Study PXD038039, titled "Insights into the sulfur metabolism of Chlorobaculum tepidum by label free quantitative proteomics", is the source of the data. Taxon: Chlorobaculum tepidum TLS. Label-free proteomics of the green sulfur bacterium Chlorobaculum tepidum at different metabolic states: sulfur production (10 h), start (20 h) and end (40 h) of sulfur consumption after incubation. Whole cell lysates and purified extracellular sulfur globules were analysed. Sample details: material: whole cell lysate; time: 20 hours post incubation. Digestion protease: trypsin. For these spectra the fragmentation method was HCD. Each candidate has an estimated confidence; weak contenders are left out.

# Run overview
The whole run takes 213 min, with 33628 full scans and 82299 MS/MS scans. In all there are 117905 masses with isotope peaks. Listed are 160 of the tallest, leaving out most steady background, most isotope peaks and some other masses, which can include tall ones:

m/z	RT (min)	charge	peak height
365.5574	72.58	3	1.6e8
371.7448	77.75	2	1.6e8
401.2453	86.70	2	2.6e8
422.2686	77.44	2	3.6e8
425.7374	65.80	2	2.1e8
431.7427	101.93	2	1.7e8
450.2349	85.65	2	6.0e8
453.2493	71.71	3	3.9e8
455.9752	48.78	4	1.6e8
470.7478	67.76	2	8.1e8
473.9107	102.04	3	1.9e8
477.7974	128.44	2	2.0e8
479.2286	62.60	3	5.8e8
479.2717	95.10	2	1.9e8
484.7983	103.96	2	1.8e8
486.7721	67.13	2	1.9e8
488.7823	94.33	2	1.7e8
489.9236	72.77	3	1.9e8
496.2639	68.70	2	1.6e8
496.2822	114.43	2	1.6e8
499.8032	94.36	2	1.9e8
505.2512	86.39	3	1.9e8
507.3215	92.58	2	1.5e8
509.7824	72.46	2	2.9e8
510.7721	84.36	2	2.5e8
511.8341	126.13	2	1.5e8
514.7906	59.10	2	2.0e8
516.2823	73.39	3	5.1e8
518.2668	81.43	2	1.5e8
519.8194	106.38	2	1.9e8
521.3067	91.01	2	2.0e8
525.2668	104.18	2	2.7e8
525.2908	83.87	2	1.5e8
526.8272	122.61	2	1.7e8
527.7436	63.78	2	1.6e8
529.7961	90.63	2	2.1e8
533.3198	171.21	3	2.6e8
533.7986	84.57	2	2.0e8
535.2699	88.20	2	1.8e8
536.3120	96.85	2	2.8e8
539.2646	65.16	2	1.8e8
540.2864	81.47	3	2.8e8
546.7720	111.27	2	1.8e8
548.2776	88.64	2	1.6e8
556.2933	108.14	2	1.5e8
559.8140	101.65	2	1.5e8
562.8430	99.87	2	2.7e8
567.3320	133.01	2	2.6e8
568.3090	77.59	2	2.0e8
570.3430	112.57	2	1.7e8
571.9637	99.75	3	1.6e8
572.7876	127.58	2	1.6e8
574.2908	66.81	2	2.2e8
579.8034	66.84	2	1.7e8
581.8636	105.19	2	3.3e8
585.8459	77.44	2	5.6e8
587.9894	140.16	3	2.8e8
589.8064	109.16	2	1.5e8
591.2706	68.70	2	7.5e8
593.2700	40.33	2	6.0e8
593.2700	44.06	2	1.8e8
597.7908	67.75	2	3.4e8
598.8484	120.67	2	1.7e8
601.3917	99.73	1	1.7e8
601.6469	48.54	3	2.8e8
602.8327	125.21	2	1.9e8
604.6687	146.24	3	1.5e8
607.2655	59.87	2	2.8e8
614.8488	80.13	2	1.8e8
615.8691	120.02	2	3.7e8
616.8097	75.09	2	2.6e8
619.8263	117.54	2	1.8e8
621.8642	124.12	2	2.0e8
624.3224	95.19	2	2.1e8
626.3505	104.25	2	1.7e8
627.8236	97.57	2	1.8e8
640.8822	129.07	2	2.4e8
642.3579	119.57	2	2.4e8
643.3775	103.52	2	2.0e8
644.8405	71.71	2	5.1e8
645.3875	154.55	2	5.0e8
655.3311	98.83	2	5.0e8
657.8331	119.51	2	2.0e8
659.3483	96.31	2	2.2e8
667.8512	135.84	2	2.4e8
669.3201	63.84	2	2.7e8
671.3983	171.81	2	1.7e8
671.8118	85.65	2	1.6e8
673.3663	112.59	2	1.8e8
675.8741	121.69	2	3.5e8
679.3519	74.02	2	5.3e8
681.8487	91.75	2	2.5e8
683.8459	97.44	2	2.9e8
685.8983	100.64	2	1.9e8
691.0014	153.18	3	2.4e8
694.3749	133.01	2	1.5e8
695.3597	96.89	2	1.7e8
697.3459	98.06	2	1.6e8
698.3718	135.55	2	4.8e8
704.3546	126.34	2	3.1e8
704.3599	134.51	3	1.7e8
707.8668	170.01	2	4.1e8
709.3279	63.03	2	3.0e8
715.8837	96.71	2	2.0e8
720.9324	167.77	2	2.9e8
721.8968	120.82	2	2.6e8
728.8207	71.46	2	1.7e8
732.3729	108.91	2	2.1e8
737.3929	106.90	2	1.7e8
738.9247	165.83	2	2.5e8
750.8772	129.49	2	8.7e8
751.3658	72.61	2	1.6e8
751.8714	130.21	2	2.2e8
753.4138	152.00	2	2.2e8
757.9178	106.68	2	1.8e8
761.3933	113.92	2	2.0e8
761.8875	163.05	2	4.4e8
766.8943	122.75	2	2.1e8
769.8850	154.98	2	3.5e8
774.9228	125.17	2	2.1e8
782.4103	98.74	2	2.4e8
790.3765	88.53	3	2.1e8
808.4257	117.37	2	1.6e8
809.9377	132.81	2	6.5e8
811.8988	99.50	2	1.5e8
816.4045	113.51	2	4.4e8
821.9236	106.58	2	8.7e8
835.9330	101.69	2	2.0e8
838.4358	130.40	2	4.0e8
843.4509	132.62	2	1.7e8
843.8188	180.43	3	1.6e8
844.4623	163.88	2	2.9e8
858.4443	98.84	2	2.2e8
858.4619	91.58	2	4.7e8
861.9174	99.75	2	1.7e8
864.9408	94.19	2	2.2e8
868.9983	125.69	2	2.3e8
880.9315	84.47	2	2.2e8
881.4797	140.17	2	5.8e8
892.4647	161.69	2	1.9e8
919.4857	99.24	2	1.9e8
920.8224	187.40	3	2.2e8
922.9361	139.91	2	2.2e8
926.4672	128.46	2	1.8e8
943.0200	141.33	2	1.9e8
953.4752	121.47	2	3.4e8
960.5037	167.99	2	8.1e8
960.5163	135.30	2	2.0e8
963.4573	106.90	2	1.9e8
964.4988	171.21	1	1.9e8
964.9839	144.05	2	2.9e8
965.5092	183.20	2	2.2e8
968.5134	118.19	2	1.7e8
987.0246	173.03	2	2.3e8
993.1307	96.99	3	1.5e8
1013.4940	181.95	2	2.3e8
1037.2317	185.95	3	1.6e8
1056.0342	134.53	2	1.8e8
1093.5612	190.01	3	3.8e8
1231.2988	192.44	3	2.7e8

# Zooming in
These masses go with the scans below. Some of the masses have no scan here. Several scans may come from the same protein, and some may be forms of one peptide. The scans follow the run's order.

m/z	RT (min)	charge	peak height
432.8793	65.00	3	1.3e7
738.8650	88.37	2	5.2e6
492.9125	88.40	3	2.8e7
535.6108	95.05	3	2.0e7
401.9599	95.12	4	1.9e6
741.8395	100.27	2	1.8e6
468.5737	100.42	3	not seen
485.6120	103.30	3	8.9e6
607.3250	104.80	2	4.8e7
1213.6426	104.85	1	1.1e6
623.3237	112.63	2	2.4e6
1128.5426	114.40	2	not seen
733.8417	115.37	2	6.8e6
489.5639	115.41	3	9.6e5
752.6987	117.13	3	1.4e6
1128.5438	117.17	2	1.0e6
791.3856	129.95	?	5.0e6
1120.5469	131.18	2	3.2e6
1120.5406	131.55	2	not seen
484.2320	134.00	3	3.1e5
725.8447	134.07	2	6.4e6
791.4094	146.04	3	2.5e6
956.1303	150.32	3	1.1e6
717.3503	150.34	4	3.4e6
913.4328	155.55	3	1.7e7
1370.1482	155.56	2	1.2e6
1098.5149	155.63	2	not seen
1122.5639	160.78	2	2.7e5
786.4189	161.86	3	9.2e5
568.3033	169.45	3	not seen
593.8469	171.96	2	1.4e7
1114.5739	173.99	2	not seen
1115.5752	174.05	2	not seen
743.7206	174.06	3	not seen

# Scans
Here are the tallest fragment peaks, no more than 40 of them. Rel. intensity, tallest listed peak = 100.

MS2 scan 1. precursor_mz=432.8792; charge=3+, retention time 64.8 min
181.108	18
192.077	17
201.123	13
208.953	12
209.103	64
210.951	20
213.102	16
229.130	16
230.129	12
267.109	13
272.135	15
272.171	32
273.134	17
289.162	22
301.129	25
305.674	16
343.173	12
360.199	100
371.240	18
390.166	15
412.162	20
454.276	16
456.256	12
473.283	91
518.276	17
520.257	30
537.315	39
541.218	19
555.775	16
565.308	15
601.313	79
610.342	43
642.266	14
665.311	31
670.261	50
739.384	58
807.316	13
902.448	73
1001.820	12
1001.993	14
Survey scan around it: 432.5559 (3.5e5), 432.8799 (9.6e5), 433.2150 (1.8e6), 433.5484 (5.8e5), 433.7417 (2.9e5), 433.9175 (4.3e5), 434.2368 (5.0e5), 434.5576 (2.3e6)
Top candidate: WAHYEHLANR, high, 99%
Protein: Pyruvate flavodoxin/ferrodoxin oxidoreductase (nifJ, Q8KC02)
Ion assignments:
289.16 → y2
360.20 → y3
473.28 → y4
610.34 → y5
305.67 → y5^2
739.38 → y6
902.45 → y7
520.26 → y8^2
555.78 → y9^2
272.14 → y2-NH3
343.17 → y3-NH3
456.26 → y4-NH3
230.13 → a2
181.11 → AH-CO internal
209.10 → AH internal
267.11 → EH internal
273.13 → HY-CO internal
301.13 → HY internal

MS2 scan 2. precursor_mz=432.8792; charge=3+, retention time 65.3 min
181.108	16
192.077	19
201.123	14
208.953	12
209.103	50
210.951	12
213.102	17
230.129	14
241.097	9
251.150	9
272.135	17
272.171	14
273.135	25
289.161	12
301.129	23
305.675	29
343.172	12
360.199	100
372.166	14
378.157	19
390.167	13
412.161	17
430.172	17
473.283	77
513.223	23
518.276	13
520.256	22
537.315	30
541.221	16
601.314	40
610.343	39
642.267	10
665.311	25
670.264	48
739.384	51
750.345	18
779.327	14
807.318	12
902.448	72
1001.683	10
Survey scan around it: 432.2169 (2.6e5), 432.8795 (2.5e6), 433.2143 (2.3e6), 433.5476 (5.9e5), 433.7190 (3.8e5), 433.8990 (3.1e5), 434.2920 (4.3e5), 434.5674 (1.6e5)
Same precursor as scan 1. Recurring here: that scan's y2, y3, y4, y5, y5^2, y6, y7 and y8^2.
Top candidate: WAHYEHLANR, high, 99%
Protein: Pyruvate flavodoxin/ferrodoxin oxidoreductase (nifJ, Q8KC02)
Ion assignments:
289.16 → y2
360.20 → y3
473.28 → y4
610.34 → y5
305.68 → y5^2
739.38 → y6
902.45 → y7
520.26 → y8^2
272.14 → y2-NH3
343.17 → y3-NH3
230.13 → a2
181.11 → AH-CO internal
209.10 → AH internal
251.15 → HL internal
273.14 → HY-CO internal
301.13 → HY internal
372.17 → AHY internal
412.16 → HYE-H2O internal
430.17 → HYE internal

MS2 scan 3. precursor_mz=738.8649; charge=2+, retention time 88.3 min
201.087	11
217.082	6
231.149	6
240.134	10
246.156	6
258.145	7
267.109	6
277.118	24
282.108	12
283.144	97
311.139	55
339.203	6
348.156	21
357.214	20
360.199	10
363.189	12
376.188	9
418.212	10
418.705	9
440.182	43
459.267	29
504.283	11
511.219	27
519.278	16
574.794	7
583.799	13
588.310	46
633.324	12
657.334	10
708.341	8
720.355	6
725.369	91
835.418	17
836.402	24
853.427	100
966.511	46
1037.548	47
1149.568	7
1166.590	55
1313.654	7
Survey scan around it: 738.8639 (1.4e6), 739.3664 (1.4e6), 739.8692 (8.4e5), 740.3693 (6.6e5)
Top candidate: YFEAIQHEVNAR, high, 99%
Protein: Pyruvate flavodoxin/ferrodoxin oxidoreductase (nifJ, Q8KC02)
Ion assignments:
246.16 → y2
360.20 → y3
459.27 → y4
588.31 → y5
725.37 → y6
363.19 → y6^2
853.43 → y7
966.51 → y8
1037.55 → y9
519.28 → y9^2
1166.59 → y10
583.80 → y10^2
1313.65 → y11
657.33 → y11^2
311.14 → b2
440.18 → b3
511.22 → b4
708.34 → y6-NH3
835.42 → y7-H2O
836.40 → y7-NH3
418.21 → y7-H2O^2
418.71 → y7-NH3^2
1149.57 → y10-NH3
574.79 → y10-H2O^2
283.14 → a2
201.09 → EA internal
267.11 → HE internal
277.12 → FE internal
348.16 → FEA internal

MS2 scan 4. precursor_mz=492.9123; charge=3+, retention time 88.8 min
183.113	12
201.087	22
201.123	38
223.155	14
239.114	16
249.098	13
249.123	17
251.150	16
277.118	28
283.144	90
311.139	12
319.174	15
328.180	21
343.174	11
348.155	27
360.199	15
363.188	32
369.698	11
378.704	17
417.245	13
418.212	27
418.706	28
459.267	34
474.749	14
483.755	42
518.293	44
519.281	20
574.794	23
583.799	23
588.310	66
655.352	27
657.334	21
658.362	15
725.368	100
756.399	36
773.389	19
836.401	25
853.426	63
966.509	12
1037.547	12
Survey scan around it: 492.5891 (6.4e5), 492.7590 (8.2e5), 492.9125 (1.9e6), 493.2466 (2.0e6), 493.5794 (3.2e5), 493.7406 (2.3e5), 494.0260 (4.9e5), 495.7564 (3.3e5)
The same neutral mass as scan 3, in a different charge state. Recurring here: scan 3's y6, y6^2, y7, y8, y9, y9^2, y10^2 and y11^2.
Top candidate: YFEAIQHEVNAR, high, 99%
Protein: Pyruvate flavodoxin/ferrodoxin oxidoreductase (nifJ, Q8KC02)
Ion assignments:
360.20 → y3
459.27 → y4
588.31 → y5
725.37 → y6
363.19 → y6^2
853.43 → y7
966.51 → y8
483.76 → y8^2
1037.55 → y9
519.28 → y9^2
583.80 → y10^2
657.33 → y11^2
311.14 → b2
343.17 → y3-NH3
836.40 → y7-NH3
418.21 → y7-H2O^2
418.71 → y7-NH3^2
474.75 → y8-H2O^2
574.79 → y10-H2O^2
283.14 → a2
201.09 → EA internal
249.12 → FE-CO internal
277.12 → FE internal
348.16 → FEA internal

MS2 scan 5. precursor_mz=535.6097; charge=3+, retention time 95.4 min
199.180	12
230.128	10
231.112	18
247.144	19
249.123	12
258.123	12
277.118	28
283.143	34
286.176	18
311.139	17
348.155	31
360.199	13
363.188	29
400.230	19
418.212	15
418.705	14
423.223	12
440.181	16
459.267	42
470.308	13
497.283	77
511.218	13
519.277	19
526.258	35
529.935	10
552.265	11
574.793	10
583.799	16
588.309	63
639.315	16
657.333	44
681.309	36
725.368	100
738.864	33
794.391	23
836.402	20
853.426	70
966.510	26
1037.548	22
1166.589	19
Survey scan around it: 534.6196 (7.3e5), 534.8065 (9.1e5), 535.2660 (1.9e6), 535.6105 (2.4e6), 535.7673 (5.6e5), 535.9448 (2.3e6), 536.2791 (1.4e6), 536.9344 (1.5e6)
Relative to scan 3, the neutral mass is about 128.09 Da heavier. Recurring here: scan 3's y6^2, y7, y8, y9, y9^2, y10, y10^2 and y11^2. Moved by the same mass: that scan's b4 to 639.32 (b5 here).
Top candidate: KYFEAIQHEVNAR, high, 99%
Protein: Pyruvate flavodoxin/ferrodoxin oxidoreductase (nifJ, Q8KC02)
Ion assignments:
360.20 → y3
459.27 → y4
588.31 → y5
725.37 → y6
363.19 → y6^2
853.43 → y7
966.51 → y8
1037.55 → y9
519.28 → y9^2
1166.59 → y10
583.80 → y10^2
657.33 → y11^2
738.86 → y12^2
639.32 → b5
836.40 → y7-NH3
418.21 → y7-H2O^2
418.71 → y7-NH3^2
574.79 → y10-H2O^2
529.94 → prec-NH3^3
249.12 → FE-CO internal
277.12 → FE internal
283.14 → YF-CO internal
311.14 → YF internal
348.16 → FEA internal
440.18 → YFE internal
511.22 → YFEA internal
Likely also present: QFIEEFEK [z=2] - y3 423.22, y4 552.27, y5 681.31, y6 794.39

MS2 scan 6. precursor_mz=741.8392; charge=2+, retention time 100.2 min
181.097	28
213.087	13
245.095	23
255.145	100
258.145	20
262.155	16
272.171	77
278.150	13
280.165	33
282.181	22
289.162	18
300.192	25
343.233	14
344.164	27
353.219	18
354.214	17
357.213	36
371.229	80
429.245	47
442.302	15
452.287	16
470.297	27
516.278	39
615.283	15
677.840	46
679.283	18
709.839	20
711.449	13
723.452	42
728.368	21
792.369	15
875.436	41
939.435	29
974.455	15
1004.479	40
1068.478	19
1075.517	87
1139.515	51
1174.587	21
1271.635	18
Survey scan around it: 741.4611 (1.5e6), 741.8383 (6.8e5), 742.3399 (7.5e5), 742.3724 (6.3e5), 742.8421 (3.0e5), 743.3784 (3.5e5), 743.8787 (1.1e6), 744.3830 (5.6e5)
Top candidate: M(ox)PVAEFLNM(ox)ENR, high, 99%
Protein: Pyruvate flavodoxin/ferrodoxin oxidoreductase (nifJ, Q8KC02)
Ion assignments:
289.16 → y2
679.28 → y5
792.37 → y6
939.44 → y7
1068.48 → y8
1139.52 → y9
245.10 → b2
344.16 → b3
615.28 → y5-CH4SO
728.37 → y6-CH4SO
875.44 → y7-CH4SO
1004.48 → y8-CH4SO
1075.52 → y9-CH4SO
1174.59 → y10-CH4SO
1271.64 → y11-CH4SO
181.10 → b2-CH4SO
280.17 → b3-CH4SO
709.84 → prec-CH4SO^2

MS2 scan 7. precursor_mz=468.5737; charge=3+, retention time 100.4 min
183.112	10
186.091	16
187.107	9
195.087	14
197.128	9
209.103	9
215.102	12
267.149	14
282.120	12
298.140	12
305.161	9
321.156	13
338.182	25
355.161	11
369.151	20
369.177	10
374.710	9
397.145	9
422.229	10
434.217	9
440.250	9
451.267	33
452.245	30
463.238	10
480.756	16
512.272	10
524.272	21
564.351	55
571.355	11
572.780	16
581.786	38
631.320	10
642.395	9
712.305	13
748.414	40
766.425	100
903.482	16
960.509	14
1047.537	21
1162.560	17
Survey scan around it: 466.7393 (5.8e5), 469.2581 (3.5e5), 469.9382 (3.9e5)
Top candidate: AAVDSGHW(ox)LLYR, fairly high, 90%
Protein: Pyruvate flavodoxin/ferrodoxin oxidoreductase (nifJ, Q8KC02)
Ion assignments:
338.18 → y2
451.27 → y3
564.35 → y4
766.43 → y5
903.48 → y6
452.25 → y6^2
960.51 → y7
480.76 → y7^2
1047.54 → y8
524.27 → y8^2
1162.56 → y9
581.79 → y9^2
631.32 → y10^2
321.16 → y2-NH3
572.78 → y9-H2O^2
187.11 → VD-CO internal
195.09 → GH internal
215.10 → VD internal
282.12 → SGH internal
397.15 → DSGH internal

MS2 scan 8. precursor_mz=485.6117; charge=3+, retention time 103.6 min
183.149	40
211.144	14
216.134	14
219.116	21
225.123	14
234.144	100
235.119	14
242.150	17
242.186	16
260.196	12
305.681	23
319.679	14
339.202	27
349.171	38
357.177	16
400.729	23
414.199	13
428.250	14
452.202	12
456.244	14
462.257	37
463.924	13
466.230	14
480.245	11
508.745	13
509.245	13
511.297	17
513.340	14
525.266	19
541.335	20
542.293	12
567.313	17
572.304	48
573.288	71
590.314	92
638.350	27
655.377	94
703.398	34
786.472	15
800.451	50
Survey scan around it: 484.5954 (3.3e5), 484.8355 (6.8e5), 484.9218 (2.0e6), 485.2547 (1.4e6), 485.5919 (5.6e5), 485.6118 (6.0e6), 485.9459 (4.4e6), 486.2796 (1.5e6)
Top candidate: LKEGLNPLQLDSK, high, 99%
Protein: Pyruvate flavodoxin/ferrodoxin oxidoreductase (nifJ, Q8KC02)
Ion assignments:
234.14 → y2
349.17 → y3
462.26 → y4
590.31 → y5
703.40 → y6
800.45 → y7
400.73 → y7^2
242.19 → b2
428.25 → b4
541.34 → b5
655.38 → b6
216.13 → y2-H2O
572.30 → y5-H2O
573.29 → y5-NH3
638.35 → b6-NH3
319.68 → b6-NH3^2
513.34 → a5
183.15 → PL-CO internal
211.14 → PL internal
242.15 → LQ internal
339.20 → PLQ internal
357.18 → QLD internal
414.20 → EGLN internal
567.31 → PLQLD internal

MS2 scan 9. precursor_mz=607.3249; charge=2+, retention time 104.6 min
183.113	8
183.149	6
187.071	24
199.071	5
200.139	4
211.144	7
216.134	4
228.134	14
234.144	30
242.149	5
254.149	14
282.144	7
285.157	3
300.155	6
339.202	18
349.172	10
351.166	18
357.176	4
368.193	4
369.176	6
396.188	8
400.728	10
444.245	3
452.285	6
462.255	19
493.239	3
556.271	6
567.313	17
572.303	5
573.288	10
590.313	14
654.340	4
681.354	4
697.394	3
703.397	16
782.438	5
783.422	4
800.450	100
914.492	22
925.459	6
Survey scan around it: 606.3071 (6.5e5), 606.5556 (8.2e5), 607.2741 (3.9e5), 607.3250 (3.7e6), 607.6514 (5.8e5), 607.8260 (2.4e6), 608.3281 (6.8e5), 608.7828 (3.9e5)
Against scan 8, the neutral mass is about 241.18 Da lighter. The peaks in common include scan 8's y2, y3, y4, y5, y6, y7 and y7^2. Moved by the same mass: that scan's b4 to 187.07 (b2 here), b5 to 300.16 (b3 here).
Top candidate: EGLNPLQLDSK, high, 99%
Protein: Pyruvate flavodoxin/ferrodoxin oxidoreductase (nifJ, Q8KC02)
Ion assignments:
234.14 → y2
349.17 → y3
462.26 → y4
590.31 → y5
703.40 → y6
800.45 → y7
400.73 → y7^2
914.49 → y8
187.07 → b2
300.16 → b3
216.13 → y2-H2O
444.25 → y4-H2O
572.30 → y5-H2O
573.29 → y5-NH3
782.44 → y7-H2O
783.42 → y7-NH3
282.14 → b3-H2O
396.19 → b4-H2O
493.24 → b5-H2O
183.15 → PL-CO internal
200.14 → LN-CO internal
211.14 → PL internal
228.13 → LN internal
242.15 → LQ internal
285.16 → GLN internal
339.20 → PLQ internal
357.18 → QLD internal
452.29 → PLQL internal
567.31 → PLQLD internal
654.34 → PLQLDS internal

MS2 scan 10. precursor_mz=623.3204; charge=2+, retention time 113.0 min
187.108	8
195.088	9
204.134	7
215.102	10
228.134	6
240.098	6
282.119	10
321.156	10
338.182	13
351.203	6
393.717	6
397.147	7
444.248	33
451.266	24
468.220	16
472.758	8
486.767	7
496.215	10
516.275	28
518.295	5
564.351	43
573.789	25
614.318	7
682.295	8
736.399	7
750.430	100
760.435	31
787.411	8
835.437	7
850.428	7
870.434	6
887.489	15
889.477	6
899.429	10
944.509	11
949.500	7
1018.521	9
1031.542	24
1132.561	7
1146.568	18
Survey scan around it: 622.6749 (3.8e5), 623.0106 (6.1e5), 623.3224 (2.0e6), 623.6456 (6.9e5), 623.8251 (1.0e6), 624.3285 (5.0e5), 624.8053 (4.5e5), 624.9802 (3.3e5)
Compared with scan 7, the neutral mass is about 158.07 Da lighter. Shared peaks include scan 7's y2, y3 and y4.
Top candidate: VDSGHWLLYR, high, 99%
Protein: Pyruvate flavodoxin/ferrodoxin oxidoreductase (nifJ, Q8KC02)
Ion assignments:
338.18 → y2
451.27 → y3
564.35 → y4
750.43 → y5
887.49 → y6
444.25 → y6^2
944.51 → y7
472.76 → y7^2
1031.54 → y8
516.28 → y8^2
1146.57 → y9
573.79 → y9^2
215.10 → b2
496.22 → b5
682.30 → b6
321.16 → y2-NH3
187.11 → a2
468.22 → a5
614.32 → prec-H2O^2
195.09 → GH internal
282.12 → SGH internal
397.15 → DSGH internal

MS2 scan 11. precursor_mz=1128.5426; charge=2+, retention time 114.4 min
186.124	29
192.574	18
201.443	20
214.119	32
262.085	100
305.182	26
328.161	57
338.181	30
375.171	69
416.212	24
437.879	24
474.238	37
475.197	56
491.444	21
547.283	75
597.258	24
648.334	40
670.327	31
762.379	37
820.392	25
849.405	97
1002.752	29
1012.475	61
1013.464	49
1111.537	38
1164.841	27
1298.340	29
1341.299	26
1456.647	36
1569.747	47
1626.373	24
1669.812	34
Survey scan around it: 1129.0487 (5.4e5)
Top candidate: NVNM(ox)LVLDTEVYSNTGGQASK, high, 99%
Protein: Pyruvate flavodoxin/ferrodoxin oxidoreductase (nifJ, Q8KC02)
Ion assignments:
305.18 → y3
547.28 → y6
648.33 → y7
762.38 → y8
849.41 → y9
1012.48 → y10
1111.54 → y11
1456.65 → y14
1569.75 → y15
214.12 → b2
328.16 → b3
475.20 → b4
416.21 → y4-NH3
670.33 → b6-NH3
186.12 → a2
262.09 → NM(ox) internal
375.17 → NM(ox)L internal
474.24 → VNM(ox)L internal

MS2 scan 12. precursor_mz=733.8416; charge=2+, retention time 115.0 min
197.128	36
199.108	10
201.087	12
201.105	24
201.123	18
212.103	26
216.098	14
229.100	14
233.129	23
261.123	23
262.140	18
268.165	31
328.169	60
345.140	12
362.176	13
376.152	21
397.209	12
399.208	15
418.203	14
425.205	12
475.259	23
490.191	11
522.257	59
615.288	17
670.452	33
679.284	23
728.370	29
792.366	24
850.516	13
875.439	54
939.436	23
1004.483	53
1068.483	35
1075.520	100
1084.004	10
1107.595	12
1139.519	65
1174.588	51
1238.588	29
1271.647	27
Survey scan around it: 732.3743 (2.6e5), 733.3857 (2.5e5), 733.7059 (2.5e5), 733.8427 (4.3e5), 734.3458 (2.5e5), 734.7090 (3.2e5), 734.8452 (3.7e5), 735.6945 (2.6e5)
Against scan 6, the neutral mass is about 16.00 Da lighter. Shared peaks include scan 6's y5, y6, y7, y8 and y9. Shifted by that mass: that scan's b2 to 229.10, b3 to 328.17.
Top candidate: MPVAEFLNM(ox)ENR, high, 99%
Protein: Pyruvate flavodoxin/ferrodoxin oxidoreductase (nifJ, Q8KC02)
Ion assignments:
418.20 → y3
679.28 → y5
792.37 → y6
939.44 → y7
1068.48 → y8
1139.52 → y9
1238.59 → y10
229.10 → b2
328.17 → b3
399.21 → b4
615.29 → y5-CH4SO
728.37 → y6-CH4SO
875.44 → y7-CH4SO
1004.48 → y8-CH4SO
1075.52 → y9-CH4SO
1174.59 → y10-CH4SO
1271.65 → y11-CH4SO
201.11 → a2
268.17 → PVA internal
397.21 → PVAE internal

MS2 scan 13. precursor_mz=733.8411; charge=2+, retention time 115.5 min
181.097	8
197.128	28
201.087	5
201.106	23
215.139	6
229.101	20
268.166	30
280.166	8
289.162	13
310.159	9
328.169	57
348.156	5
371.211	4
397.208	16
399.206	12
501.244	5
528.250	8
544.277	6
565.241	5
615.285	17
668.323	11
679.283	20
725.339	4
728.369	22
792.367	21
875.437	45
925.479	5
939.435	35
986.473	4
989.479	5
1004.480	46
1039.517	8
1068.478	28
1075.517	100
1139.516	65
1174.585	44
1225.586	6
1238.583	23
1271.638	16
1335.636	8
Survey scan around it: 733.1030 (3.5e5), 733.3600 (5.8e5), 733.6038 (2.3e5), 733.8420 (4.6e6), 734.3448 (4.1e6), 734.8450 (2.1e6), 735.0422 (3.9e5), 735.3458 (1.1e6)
The same precursor as scan 12. Recurring here: scan 12's b3, b4, y5, y6, y7, y8, y9 and y10.
Top candidate: MPVAEFLNM(ox)ENR, high, 99%
Protein: Pyruvate flavodoxin/ferrodoxin oxidoreductase (nifJ, Q8KC02)
Ion assignments:
289.16 → y2
565.24 → y4
679.28 → y5
792.37 → y6
939.44 → y7
1068.48 → y8
1139.52 → y9
1238.58 → y10
1335.64 → y11
668.32 → y11^2
229.10 → b2
328.17 → b3
399.21 → b4
528.25 → b5
501.24 → y4-CH4SO
615.29 → y5-CH4SO
728.37 → y6-CH4SO
875.44 → y7-CH4SO
1004.48 → y8-CH4SO
1075.52 → y9-CH4SO
1174.59 → y10-CH4SO
1271.64 → y11-CH4SO
310.16 → b3-H2O
201.11 → a2
371.21 → a4
197.13 → PV internal
201.09 → AE internal
268.17 → PVA internal
348.16 → AEF internal
397.21 → PVAE internal
544.28 → PVAEF internal

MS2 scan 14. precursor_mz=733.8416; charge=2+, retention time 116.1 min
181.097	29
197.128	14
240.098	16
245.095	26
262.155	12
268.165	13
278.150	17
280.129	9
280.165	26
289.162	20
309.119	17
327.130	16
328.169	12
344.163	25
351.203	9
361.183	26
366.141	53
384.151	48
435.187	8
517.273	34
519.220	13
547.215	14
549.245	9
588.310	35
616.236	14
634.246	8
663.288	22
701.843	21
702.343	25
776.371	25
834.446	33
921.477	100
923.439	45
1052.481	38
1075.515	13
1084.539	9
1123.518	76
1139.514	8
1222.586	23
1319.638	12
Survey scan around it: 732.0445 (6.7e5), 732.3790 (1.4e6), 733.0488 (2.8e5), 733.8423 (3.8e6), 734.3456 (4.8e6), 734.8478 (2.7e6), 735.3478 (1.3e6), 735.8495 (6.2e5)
Compared with scan 6, the neutral mass is about 16.00 Da lighter. Shared peaks include that scan's b2, b3 and y2. Moved by the same mass: scan 6's y5 to 663.29, y6 to 776.37, y7 to 923.44, y8 to 1052.48, y9 to 1123.52.
Top candidate: M(ox)PVAEFLNMENR, high, 99%
Protein: Pyruvate flavodoxin/ferrodoxin oxidoreductase (nifJ, Q8KC02)
Ion assignments:
289.16 → y2
549.25 → y4
663.29 → y5
776.37 → y6
923.44 → y7
1052.48 → y8
1123.52 → y9
1222.59 → y10
1319.64 → y11
245.10 → b2
344.16 → b3
181.10 → b2-CH4SO
280.17 → b3-CH4SO
351.20 → b4-CH4SO
701.84 → prec-CH4SO^2
268.17 → PVA internal
702.34 → prec-CH4SO^2 M+1

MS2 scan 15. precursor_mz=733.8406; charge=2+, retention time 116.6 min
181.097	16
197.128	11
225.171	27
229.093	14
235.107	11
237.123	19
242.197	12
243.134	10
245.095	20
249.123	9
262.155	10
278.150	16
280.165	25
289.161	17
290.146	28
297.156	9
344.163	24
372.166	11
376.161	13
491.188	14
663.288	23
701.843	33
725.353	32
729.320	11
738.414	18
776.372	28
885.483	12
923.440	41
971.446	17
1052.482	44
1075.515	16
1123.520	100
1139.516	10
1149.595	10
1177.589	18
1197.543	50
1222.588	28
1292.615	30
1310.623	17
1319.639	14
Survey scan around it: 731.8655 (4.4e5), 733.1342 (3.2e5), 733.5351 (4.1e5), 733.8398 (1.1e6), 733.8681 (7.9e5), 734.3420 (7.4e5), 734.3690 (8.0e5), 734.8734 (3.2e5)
The same precursor as scan 14. The peaks in common include that scan's y2, y5, y6, y7, y8, y9, y10 and y11.
Top candidate: M(ox)PVAEFLNMENR, high, 99%
Protein: Pyruvate flavodoxin/ferrodoxin oxidoreductase (nifJ, Q8KC02)
Ion assignments:
289.16 → y2
663.29 → y5
776.37 → y6
923.44 → y7
1052.48 → y8
1123.52 → y9
1222.59 → y10
1319.64 → y11
245.10 → b2
344.16 → b3
181.10 → b2-CH4SO
280.17 → b3-CH4SO
701.84 → prec-CH4SO^2
Likely also present: RIPELEFYEDR [z=2] - y2 290.15, y5 729.32, b6 738.41, b7 885.48, y7 971.45, b9 1177.59, y9 1197.54, b10 1292.62, y10 1310.62

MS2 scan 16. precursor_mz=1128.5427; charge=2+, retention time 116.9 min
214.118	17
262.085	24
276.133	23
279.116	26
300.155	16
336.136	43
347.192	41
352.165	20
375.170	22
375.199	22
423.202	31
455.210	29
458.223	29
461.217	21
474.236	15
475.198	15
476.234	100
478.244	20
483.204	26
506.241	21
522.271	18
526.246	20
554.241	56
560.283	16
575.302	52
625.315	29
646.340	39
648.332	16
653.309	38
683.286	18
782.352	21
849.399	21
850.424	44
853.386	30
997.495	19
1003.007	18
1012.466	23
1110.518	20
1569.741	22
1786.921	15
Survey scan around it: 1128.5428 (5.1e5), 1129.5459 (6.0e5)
Same precursor as scan 11, but 3 min later. Shared peaks include scan 11's b2, b4, y7, y9, y10 and y15.
Top candidate: NVNM(ox)LVLDTEVYSNTGGQASK, fairly high, 90%
Protein: Pyruvate flavodoxin/ferrodoxin oxidoreductase (nifJ, Q8KC02)
Ion assignments:
648.33 → y7
849.40 → y9
1012.47 → y10
1569.74 → y15
214.12 → b2
475.20 → b4

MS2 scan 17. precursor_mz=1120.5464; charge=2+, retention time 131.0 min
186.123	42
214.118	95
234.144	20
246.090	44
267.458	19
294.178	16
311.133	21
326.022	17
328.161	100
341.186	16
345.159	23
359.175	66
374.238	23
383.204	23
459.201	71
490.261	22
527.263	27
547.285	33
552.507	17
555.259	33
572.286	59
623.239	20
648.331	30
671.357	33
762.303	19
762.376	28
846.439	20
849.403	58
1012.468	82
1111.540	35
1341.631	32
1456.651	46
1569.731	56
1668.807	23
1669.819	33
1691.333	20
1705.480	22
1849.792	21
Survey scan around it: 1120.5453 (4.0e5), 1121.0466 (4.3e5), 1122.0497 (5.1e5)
Against scan 11, the neutral mass is about 15.99 Da lighter. Recurring here: scan 11's y6, y7, y8, y9, y10, y11, y14 and y15. Moved by the same mass: scan 11's b4 to 459.20.
Top candidate: NVNMLVLDTEVYSNTGGQASK, high, 99%
Protein: Pyruvate flavodoxin/ferrodoxin oxidoreductase (nifJ, Q8KC02)
Ion assignments:
234.14 → y2
490.26 → y5
547.29 → y6
648.33 → y7
762.38 → y8
849.40 → y9
1012.47 → y10
1111.54 → y11
1341.63 → y13
1456.65 → y14
1569.73 → y15
1668.81 → y16
214.12 → b2
328.16 → b3
459.20 → b4
572.29 → b5
671.36 → b6
311.13 → b3-NH3
555.26 → b5-NH3
186.12 → a2
246.09 → NM internal
345.16 → VNM internal
359.18 → NML internal
1669.82 → y16 M+1

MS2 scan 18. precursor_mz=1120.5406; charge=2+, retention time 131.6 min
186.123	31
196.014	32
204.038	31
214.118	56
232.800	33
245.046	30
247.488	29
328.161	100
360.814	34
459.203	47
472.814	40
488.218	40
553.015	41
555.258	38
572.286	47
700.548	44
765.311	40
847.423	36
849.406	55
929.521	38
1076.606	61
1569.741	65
Same precursor as scan 17. The peaks in common include that scan's b2, b3, b4, b5, y9 and y15.
Top candidate: NVNMLVLDTEVYSNTGGQASK, fairly high, 90%
Protein: Pyruvate flavodoxin/ferrodoxin oxidoreductase (nifJ, Q8KC02)
Ion assignments:
849.41 → y9
1569.74 → y15
214.12 → b2
328.16 → b3
459.20 → b4
572.29 → b5
555.26 → b5-NH3
186.12 → a2

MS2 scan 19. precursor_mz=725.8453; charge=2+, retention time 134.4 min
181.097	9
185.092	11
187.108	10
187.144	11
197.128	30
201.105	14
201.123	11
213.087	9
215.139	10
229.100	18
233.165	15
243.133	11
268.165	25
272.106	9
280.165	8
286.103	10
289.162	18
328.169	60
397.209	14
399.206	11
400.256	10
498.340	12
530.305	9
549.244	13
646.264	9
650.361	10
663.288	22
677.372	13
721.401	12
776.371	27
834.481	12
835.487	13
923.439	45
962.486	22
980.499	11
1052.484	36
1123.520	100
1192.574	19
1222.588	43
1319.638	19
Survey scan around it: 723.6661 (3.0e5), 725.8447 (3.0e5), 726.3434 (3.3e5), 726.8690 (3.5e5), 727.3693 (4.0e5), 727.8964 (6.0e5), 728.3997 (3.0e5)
Compared with scan 15, the neutral mass is about 15.99 Da lighter. Recurring here: that scan's y2, y5, y6, y7, y8, y9, y10 and y11. Moved by the same mass: scan 15's b2 to 229.10, b3 to 328.17.
Top candidate: MPVAEFLNMENR, high, 99%
Protein: Pyruvate flavodoxin/ferrodoxin oxidoreductase (nifJ, Q8KC02)
Ion assignments:
289.16 → y2
549.24 → y4
663.29 → y5
776.37 → y6
923.44 → y7
1052.48 → y8
1123.52 → y9
1222.59 → y10
1319.64 → y11
229.10 → b2
328.17 → b3
399.21 → b4
646.26 → y5-NH3
201.11 → a2
197.13 → PV internal
268.17 → PVA internal
397.21 → PVAE internal

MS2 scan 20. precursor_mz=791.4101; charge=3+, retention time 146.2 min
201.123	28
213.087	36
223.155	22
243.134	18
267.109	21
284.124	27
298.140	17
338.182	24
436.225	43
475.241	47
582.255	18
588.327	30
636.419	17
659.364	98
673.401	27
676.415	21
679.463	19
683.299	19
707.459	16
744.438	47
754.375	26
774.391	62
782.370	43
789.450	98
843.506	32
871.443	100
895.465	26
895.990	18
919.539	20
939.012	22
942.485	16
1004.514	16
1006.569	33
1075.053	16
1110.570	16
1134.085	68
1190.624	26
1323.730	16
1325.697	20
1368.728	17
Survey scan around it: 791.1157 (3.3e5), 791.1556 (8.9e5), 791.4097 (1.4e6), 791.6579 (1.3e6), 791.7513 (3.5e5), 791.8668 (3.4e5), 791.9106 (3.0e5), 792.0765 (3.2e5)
Top candidate: KDLGLISM(ox)SYGNAYVASVALGAR, low, 60%; or something else, low, 40%
Protein: Pyruvate flavodoxin/ferrodoxin oxidoreductase (nifJ, Q8KC02), if the peptide is right
Ion assignments:
673.40 → y7
744.44 → y8
843.51 → y9
1006.57 → y10

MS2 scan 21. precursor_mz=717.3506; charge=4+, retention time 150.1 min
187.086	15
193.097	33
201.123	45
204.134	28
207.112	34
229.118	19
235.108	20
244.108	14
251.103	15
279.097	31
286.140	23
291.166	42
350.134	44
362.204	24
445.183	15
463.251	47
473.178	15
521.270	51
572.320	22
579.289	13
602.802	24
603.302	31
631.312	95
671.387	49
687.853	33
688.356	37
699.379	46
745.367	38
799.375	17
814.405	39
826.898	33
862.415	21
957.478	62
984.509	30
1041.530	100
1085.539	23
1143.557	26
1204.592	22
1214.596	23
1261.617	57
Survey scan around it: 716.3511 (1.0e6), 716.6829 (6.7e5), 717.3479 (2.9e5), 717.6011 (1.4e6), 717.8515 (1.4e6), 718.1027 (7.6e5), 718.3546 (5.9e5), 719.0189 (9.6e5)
Top candidate: KSVWAVGGDGWAYDIGYGGLDHVTASGK, high, 99%
Protein: Pyruvate flavodoxin/ferrodoxin oxidoreductase (nifJ, Q8KC02)
Ion assignments:
204.13 → y2
291.17 → y3
362.20 → y4
463.25 → y5
699.38 → y7
814.41 → y8
984.51 → y10
1041.53 → y11
521.27 → y11^2
1204.59 → y12
602.80 → y12^2
1261.62 → y13
631.31 → y13^2
687.85 → y14^2
745.37 → y15^2
826.90 → y16^2
862.42 → y17^2
572.32 → b5
671.39 → b6
957.48 → b10
1143.56 → b11
1214.60 → b12
201.12 → VT internal
207.11 → AY-CO internal
229.12 → DI internal
235.11 → AY internal
244.11 → GW internal
251.10 → YD-CO internal
279.10 → YD internal
286.14 → DIG internal
350.13 → AYD internal
603.30 → y12^2 M+1
688.36 → y14^2 M+1

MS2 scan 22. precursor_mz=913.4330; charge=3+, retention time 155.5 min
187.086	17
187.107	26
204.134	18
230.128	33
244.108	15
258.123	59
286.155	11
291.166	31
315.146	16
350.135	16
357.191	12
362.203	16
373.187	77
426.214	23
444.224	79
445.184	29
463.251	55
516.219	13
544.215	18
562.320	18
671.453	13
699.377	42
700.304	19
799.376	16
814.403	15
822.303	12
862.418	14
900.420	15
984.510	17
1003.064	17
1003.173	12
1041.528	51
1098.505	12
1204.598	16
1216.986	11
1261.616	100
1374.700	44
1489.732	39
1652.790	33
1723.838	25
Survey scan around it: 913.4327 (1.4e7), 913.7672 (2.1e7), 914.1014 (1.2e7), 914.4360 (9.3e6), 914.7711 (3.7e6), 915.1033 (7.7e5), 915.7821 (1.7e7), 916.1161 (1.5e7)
Against scan 21, the neutral mass is about 128.10 Da lighter. The peaks in common include that scan's y5, y7, y8, y10, y11, y12, y13 and y17^2. Moved by the same mass: that scan's b5 to 444.22 (b4 here).
Top candidate: SVWAVGGDGWAYDIGYGGLDHVTASGK, high, 99%
Protein: Pyruvate flavodoxin/ferrodoxin oxidoreductase (nifJ, Q8KC02)
Ion assignments:
204.13 → y2
291.17 → y3
362.20 → y4
463.25 → y5
562.32 → y6
699.38 → y7
814.40 → y8
984.51 → y10
1041.53 → y11
1204.60 → y12
1261.62 → y13
1374.70 → y14
1489.73 → y15
1652.79 → y16
1723.84 → y17
862.42 → y17^2
1098.51 → y22^2
187.11 → b2
373.19 → b3
444.22 → b4
426.21 → b4-H2O
230.13 → WA-CO internal
244.11 → GW internal
258.12 → WA internal
286.16 → VW internal
315.15 → GWA internal
350.14 → AYD internal
357.19 → VWA internal

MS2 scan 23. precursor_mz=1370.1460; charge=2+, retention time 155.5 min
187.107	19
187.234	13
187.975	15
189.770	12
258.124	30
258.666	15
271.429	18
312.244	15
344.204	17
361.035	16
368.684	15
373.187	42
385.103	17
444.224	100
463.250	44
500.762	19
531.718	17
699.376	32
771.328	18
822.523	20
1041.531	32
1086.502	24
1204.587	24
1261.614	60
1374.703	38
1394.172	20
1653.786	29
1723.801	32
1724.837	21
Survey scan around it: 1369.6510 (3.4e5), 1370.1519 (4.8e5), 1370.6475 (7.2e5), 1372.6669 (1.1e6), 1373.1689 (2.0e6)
Top candidate: SVWAVGGDGWAYDIGYGGLDHVTASGK picked at isotope +1, fairly high, 90%
Protein: Pyruvate flavodoxin/ferrodoxin oxidoreductase (nifJ, Q8KC02)
Ion assignments:
463.25 → y5
699.38 → y7
1041.53 → y11
1204.59 → y12
1261.61 → y13
1374.70 → y14
187.11 → b2
373.19 → b3
444.22 → b4
1086.50 → b11
258.12 → WA internal

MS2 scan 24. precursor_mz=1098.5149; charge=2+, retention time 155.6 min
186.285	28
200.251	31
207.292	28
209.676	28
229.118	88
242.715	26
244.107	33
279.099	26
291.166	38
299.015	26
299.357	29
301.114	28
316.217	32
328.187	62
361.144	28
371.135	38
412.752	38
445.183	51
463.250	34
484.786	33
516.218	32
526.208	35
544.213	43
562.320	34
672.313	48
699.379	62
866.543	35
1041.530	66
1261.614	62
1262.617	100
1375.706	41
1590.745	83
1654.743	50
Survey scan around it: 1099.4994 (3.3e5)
Against scan 22, the neutral mass is about 542.26 Da lighter. The peaks in common include scan 22's y3, y5, y6, y7, y11 and y13.
Top candidate: GGDGWAYDIGYGGLDHVTASGK, fairly high, 90%
Protein: Pyruvate flavodoxin/ferrodoxin oxidoreductase (nifJ, Q8KC02)
Ion assignments:
291.17 → y3
463.25 → y5
562.32 → y6
699.38 → y7
1041.53 → y11
1261.61 → y13
544.21 → b6
526.21 → b6-H2O
516.22 → a6

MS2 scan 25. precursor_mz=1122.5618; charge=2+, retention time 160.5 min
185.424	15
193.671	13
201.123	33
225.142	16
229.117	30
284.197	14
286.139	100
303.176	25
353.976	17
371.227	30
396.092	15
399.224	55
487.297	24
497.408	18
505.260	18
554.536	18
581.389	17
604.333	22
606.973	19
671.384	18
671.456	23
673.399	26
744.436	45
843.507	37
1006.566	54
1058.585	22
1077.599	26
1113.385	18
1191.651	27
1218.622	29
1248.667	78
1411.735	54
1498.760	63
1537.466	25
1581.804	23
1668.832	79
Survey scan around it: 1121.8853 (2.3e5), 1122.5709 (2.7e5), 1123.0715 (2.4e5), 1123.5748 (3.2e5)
Top candidate: DLGLISM(ox)SYGNAYVASVALGAR, fairly high, 90%
Protein: Pyruvate flavodoxin/ferrodoxin oxidoreductase (nifJ, Q8KC02)
Ion assignments:
303.18 → y3
487.30 → y5
673.40 → y7
744.44 → y8
843.51 → y9
1006.57 → y10
1077.60 → y11
1191.65 → y12
1248.67 → y13
1411.74 → y14
1498.76 → y15
229.12 → b2
286.14 → b3
399.22 → b4
1581.80 → y16-CH4SO
1668.83 → y17-CH4SO
201.12 → a2
371.23 → a4
284.20 → LGL internal

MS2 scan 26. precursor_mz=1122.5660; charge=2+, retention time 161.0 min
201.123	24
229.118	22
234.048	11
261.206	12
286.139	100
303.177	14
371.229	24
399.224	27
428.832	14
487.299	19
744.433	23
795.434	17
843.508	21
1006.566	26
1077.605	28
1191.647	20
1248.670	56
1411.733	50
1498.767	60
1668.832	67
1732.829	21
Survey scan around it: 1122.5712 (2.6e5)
Same precursor as scan 25. Shared peaks include scan 25's y8, y9, y10, y11, y12, y13, y14 and y15.
Top candidate: DLGLISM(ox)SYGNAYVASVALGAR, high, 99%
Protein: Pyruvate flavodoxin/ferrodoxin oxidoreductase (nifJ, Q8KC02)
Ion assignments:
303.18 → y3
487.30 → y5
744.43 → y8
843.51 → y9
1006.57 → y10
1077.61 → y11
1191.65 → y12
1248.67 → y13
1411.73 → y14
1498.77 → y15
1732.83 → y17
229.12 → b2
286.14 → b3
399.22 → b4
1668.83 → y17-CH4SO
201.12 → a2
371.23 → a4

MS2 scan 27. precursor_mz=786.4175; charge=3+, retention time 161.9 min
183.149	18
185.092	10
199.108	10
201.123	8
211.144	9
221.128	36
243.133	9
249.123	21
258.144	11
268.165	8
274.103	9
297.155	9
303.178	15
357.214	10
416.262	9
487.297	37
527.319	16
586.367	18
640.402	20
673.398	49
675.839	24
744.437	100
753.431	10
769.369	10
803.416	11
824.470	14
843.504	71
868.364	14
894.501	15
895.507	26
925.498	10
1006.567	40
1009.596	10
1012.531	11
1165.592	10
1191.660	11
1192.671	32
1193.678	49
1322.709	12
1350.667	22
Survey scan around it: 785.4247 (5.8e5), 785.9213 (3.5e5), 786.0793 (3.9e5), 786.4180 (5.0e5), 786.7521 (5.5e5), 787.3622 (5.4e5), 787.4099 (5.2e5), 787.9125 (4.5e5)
Top candidate: KDLGLISMSYGNAYVASVALGAR picked at isotope +1, high, 99%
Protein: Pyruvate flavodoxin/ferrodoxin oxidoreductase (nifJ, Q8KC02)
Ion assignments:
303.18 → y3
416.26 → y4
487.30 → y5
586.37 → y6
673.40 → y7
744.44 → y8
843.50 → y9
1006.57 → y10
357.21 → b3
527.32 → b5
640.40 → b6
1165.59 → b11
1350.67 → b13
675.84 → b13^2
199.11 → b4-NH3^2
201.12 → IS internal
258.14 → VAS internal

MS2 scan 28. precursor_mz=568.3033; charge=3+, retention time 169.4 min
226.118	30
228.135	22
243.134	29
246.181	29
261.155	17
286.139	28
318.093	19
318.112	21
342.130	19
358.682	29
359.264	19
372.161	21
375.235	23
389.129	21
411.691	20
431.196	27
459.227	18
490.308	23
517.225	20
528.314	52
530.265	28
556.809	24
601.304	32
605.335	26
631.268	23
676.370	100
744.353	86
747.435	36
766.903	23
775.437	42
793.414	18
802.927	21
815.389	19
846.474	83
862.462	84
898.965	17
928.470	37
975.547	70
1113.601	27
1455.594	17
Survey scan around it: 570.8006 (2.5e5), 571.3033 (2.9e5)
Top candidate: SDDAKNLLAVADMLVK, fairly high, 90%
Protein: Pyruvate flavodoxin/ferrodoxin oxidoreductase (nifJ, Q8KC02)
Ion assignments:
246.18 → y2
359.26 → y3
490.31 → y4
605.34 → y5
676.37 → y6
775.44 → y7
846.47 → y8
318.09 → b3
389.13 → b4
517.23 → b5
631.27 → b6
744.35 → b7
928.47 → b9
528.31 → y10-NH3^2
228.14 → NL internal
286.14 → VAD internal
318.11 → ADM internal
431.20 → ADML internal
459.23 → DMLV internal

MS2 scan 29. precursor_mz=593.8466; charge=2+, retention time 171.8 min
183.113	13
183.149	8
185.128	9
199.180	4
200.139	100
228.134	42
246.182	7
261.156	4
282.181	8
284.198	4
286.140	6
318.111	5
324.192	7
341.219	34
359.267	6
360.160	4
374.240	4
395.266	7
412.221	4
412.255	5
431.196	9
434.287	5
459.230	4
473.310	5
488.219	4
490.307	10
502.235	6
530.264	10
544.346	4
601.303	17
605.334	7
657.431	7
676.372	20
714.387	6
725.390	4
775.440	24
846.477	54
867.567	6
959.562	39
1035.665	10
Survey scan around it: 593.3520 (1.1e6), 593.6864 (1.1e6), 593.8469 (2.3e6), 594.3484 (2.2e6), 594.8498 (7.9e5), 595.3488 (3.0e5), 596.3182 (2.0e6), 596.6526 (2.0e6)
Against scan 28, the neutral mass is about 516.21 Da lighter. Recurring here: scan 28's y2, y3, y4, y5, y6, y7 and y8. Shifted by that mass: scan 28's b9 to 412.26 (b4 here).
Top candidate: NLLAVADMLVK, high, 99%
Protein: Pyruvate flavodoxin/ferrodoxin oxidoreductase (nifJ, Q8KC02)
Ion assignments:
246.18 → y2
359.27 → y3
490.31 → y4
605.33 → y5
676.37 → y6
775.44 → y7
846.48 → y8
959.56 → y9
228.13 → b2
341.22 → b3
412.26 → b4
324.19 → b3-NH3
200.14 → a2
185.13 → LA internal
284.20 → LAV internal
286.14 → VAD internal
318.11 → ADM internal
360.16 → DML internal
431.20 → ADML internal
459.23 → DMLV internal

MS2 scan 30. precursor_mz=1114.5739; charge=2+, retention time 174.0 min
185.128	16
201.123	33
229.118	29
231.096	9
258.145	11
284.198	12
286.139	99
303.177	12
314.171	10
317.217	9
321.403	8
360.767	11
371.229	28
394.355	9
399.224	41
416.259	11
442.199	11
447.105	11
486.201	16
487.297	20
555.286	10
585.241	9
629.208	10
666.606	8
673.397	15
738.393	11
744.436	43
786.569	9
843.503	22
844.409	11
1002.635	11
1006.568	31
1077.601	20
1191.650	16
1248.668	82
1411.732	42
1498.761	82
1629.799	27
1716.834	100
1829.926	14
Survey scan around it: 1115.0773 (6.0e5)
Compared with scan 25, this peptide measures about 15.98 Da lighter. Shared peaks include that scan's y8, y9, y10, y11, y12, y13, y14 and y15.
Top candidate: DLGLISMSYGNAYVASVALGAR, high, 99%
Protein: Pyruvate flavodoxin/ferrodoxin oxidoreductase (nifJ, Q8KC02)
Ion assignments:
303.18 → y3
416.26 → y4
487.30 → y5
673.40 → y7
744.44 → y8
843.50 → y9
1006.57 → y10
1077.60 → y11
1191.65 → y12
1248.67 → y13
1411.73 → y14
1498.76 → y15
1629.80 → y16
1716.83 → y17
1829.93 → y18
229.12 → b2
286.14 → b3
399.22 → b4
201.12 → a2
258.15 → a3
371.23 → a4
185.13 → AL internal
284.20 → LGL internal

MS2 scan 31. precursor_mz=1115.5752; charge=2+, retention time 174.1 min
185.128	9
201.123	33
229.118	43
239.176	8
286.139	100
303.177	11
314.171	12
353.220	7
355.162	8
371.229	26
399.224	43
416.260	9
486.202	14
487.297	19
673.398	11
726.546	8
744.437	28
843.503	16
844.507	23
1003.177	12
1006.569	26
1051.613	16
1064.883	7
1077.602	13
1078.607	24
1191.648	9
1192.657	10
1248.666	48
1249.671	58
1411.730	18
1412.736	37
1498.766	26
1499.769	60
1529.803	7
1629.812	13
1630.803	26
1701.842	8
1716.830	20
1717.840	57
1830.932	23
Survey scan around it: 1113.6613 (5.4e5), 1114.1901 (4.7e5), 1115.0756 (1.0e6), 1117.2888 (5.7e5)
Top candidate: DLGLISMSYGNAYVASVALGAR picked at isotope +2, high, 99%
Protein: Pyruvate flavodoxin/ferrodoxin oxidoreductase (nifJ, Q8KC02)
Ion assignments:
303.18 → y3
416.26 → y4
487.30 → y5
673.40 → y7
744.44 → y8
843.50 → y9
1006.57 → y10
1077.60 → y11
1191.65 → y12
1248.67 → y13
1411.73 → y14
1498.77 → y15
1629.81 → y16
1716.83 → y17
229.12 → b2
286.14 → b3
399.22 → b4
201.12 → a2
371.23 → a4
185.13 → AL internal
844.51 → y9 M+1
1078.61 → y11 M+1
1192.66 → y12 M+1
1249.67 → y13 M+1
1412.74 → y14 M+1
1499.77 → y15 M+1
1630.80 → y16 M+1
1717.84 → y17 M+1

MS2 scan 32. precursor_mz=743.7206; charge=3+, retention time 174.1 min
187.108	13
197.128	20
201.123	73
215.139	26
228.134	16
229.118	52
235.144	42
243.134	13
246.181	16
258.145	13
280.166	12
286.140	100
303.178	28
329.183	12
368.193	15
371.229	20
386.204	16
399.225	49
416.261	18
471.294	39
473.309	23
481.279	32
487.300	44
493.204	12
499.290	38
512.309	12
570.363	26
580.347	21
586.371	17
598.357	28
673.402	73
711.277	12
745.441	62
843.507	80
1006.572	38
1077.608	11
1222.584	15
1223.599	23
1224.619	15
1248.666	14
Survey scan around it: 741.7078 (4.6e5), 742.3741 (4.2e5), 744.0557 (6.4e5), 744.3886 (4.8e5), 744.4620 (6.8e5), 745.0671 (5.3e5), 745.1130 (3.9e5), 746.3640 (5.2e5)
Top candidate: DLGLISMSYGNAYVASVALGAR picked at isotope +1, high, 99%
Protein: Pyruvate flavodoxin/ferrodoxin oxidoreductase (nifJ, Q8KC02)
Ion assignments:
303.18 → y3
416.26 → y4
487.30 → y5
586.37 → y6
673.40 → y7
843.51 → y9
1006.57 → y10
1077.61 → y11
1248.67 → y13
229.12 → b2
286.14 → b3
399.23 → b4
512.31 → b5
1222.58 → b12
201.12 → a2
258.15 → a3
371.23 → a4
187.11 → SV internal
329.18 → ASVA internal

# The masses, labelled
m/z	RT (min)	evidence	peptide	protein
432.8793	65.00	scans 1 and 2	WAHYEHLANR	nifJ
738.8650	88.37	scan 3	YFEAIQHEVNAR	nifJ
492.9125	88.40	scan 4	YFEAIQHEVNAR	nifJ
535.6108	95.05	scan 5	KYFEAIQHEVNAR	nifJ
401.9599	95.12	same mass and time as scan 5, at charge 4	KYFEAIQHEVNAR	nifJ
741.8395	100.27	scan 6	M(ox)PVAEFLNM(ox)ENR	nifJ
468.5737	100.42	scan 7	AAVDSGHW(ox)LLYR	nifJ
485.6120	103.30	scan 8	LKEGLNPLQLDSK	nifJ
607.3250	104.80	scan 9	EGLNPLQLDSK	nifJ
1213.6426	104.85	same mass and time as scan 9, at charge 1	EGLNPLQLDSK	nifJ
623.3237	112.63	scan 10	VDSGHWLLYR	nifJ
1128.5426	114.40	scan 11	NVNM(ox)LVLDTEVYSNTGGQASK	nifJ
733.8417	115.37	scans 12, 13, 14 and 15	M(ox)PVAEFLNMENR	nifJ
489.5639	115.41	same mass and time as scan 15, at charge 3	M(ox)PVAEFLNMENR	nifJ
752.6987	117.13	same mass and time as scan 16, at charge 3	NVNM(ox)LVLDTEVYSNTGGQASK	nifJ
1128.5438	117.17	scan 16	NVNM(ox)LVLDTEVYSNTGGQASK	nifJ
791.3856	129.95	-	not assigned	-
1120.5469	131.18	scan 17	NVNMLVLDTEVYSNTGGQASK	nifJ
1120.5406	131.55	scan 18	NVNMLVLDTEVYSNTGGQASK	nifJ
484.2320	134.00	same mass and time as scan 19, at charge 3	MPVAEFLNMENR	nifJ
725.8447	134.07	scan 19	MPVAEFLNMENR	nifJ
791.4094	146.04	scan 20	KDLGLISM(ox)SYGNAYVASVALGAR (uncertain)	nifJ, if the peptide is right
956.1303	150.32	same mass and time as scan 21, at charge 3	KSVWAVGGDGWAYDIGYGGLDHVTASGK	nifJ
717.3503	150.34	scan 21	KSVWAVGGDGWAYDIGYGGLDHVTASGK	nifJ
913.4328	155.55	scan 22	SVWAVGGDGWAYDIGYGGLDHVTASGK	nifJ
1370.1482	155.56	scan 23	SVWAVGGDGWAYDIGYGGLDHVTASGK picked at isotope +1	nifJ
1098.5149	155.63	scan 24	GGDGWAYDIGYGGLDHVTASGK	nifJ
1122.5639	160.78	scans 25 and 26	DLGLISM(ox)SYGNAYVASVALGAR	nifJ
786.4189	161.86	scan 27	KDLGLISMSYGNAYVASVALGAR picked at isotope +1	nifJ
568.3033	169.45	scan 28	SDDAKNLLAVADMLVK	nifJ
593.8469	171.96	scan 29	NLLAVADMLVK	nifJ
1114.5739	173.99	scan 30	DLGLISMSYGNAYVASVALGAR	nifJ
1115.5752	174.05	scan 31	DLGLISMSYGNAYVASVALGAR picked at isotope +2	nifJ
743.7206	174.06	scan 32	DLGLISMSYGNAYVASVALGAR picked at isotope +1	nifJ

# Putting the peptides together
- Scans 1, 2, 3, 4, 5, 6, 7, 8, 9, 10, 11, 12, 13, 14, 15, 16, 17, 18, 19, 21, 22, 23, 24, 25, 26, 27, 28, 29, 30, 31 and 32: 16 peptides of Pyruvate flavodoxin/ferrodoxin oxidoreductase (nifJ, Q8KC02). These scans cover residues 951-1015, 1035-1057, 1099-1110, 1116-1128, 1132-1143 and 1157-1179 of its 1185 residues. Scan 20 may belong here too.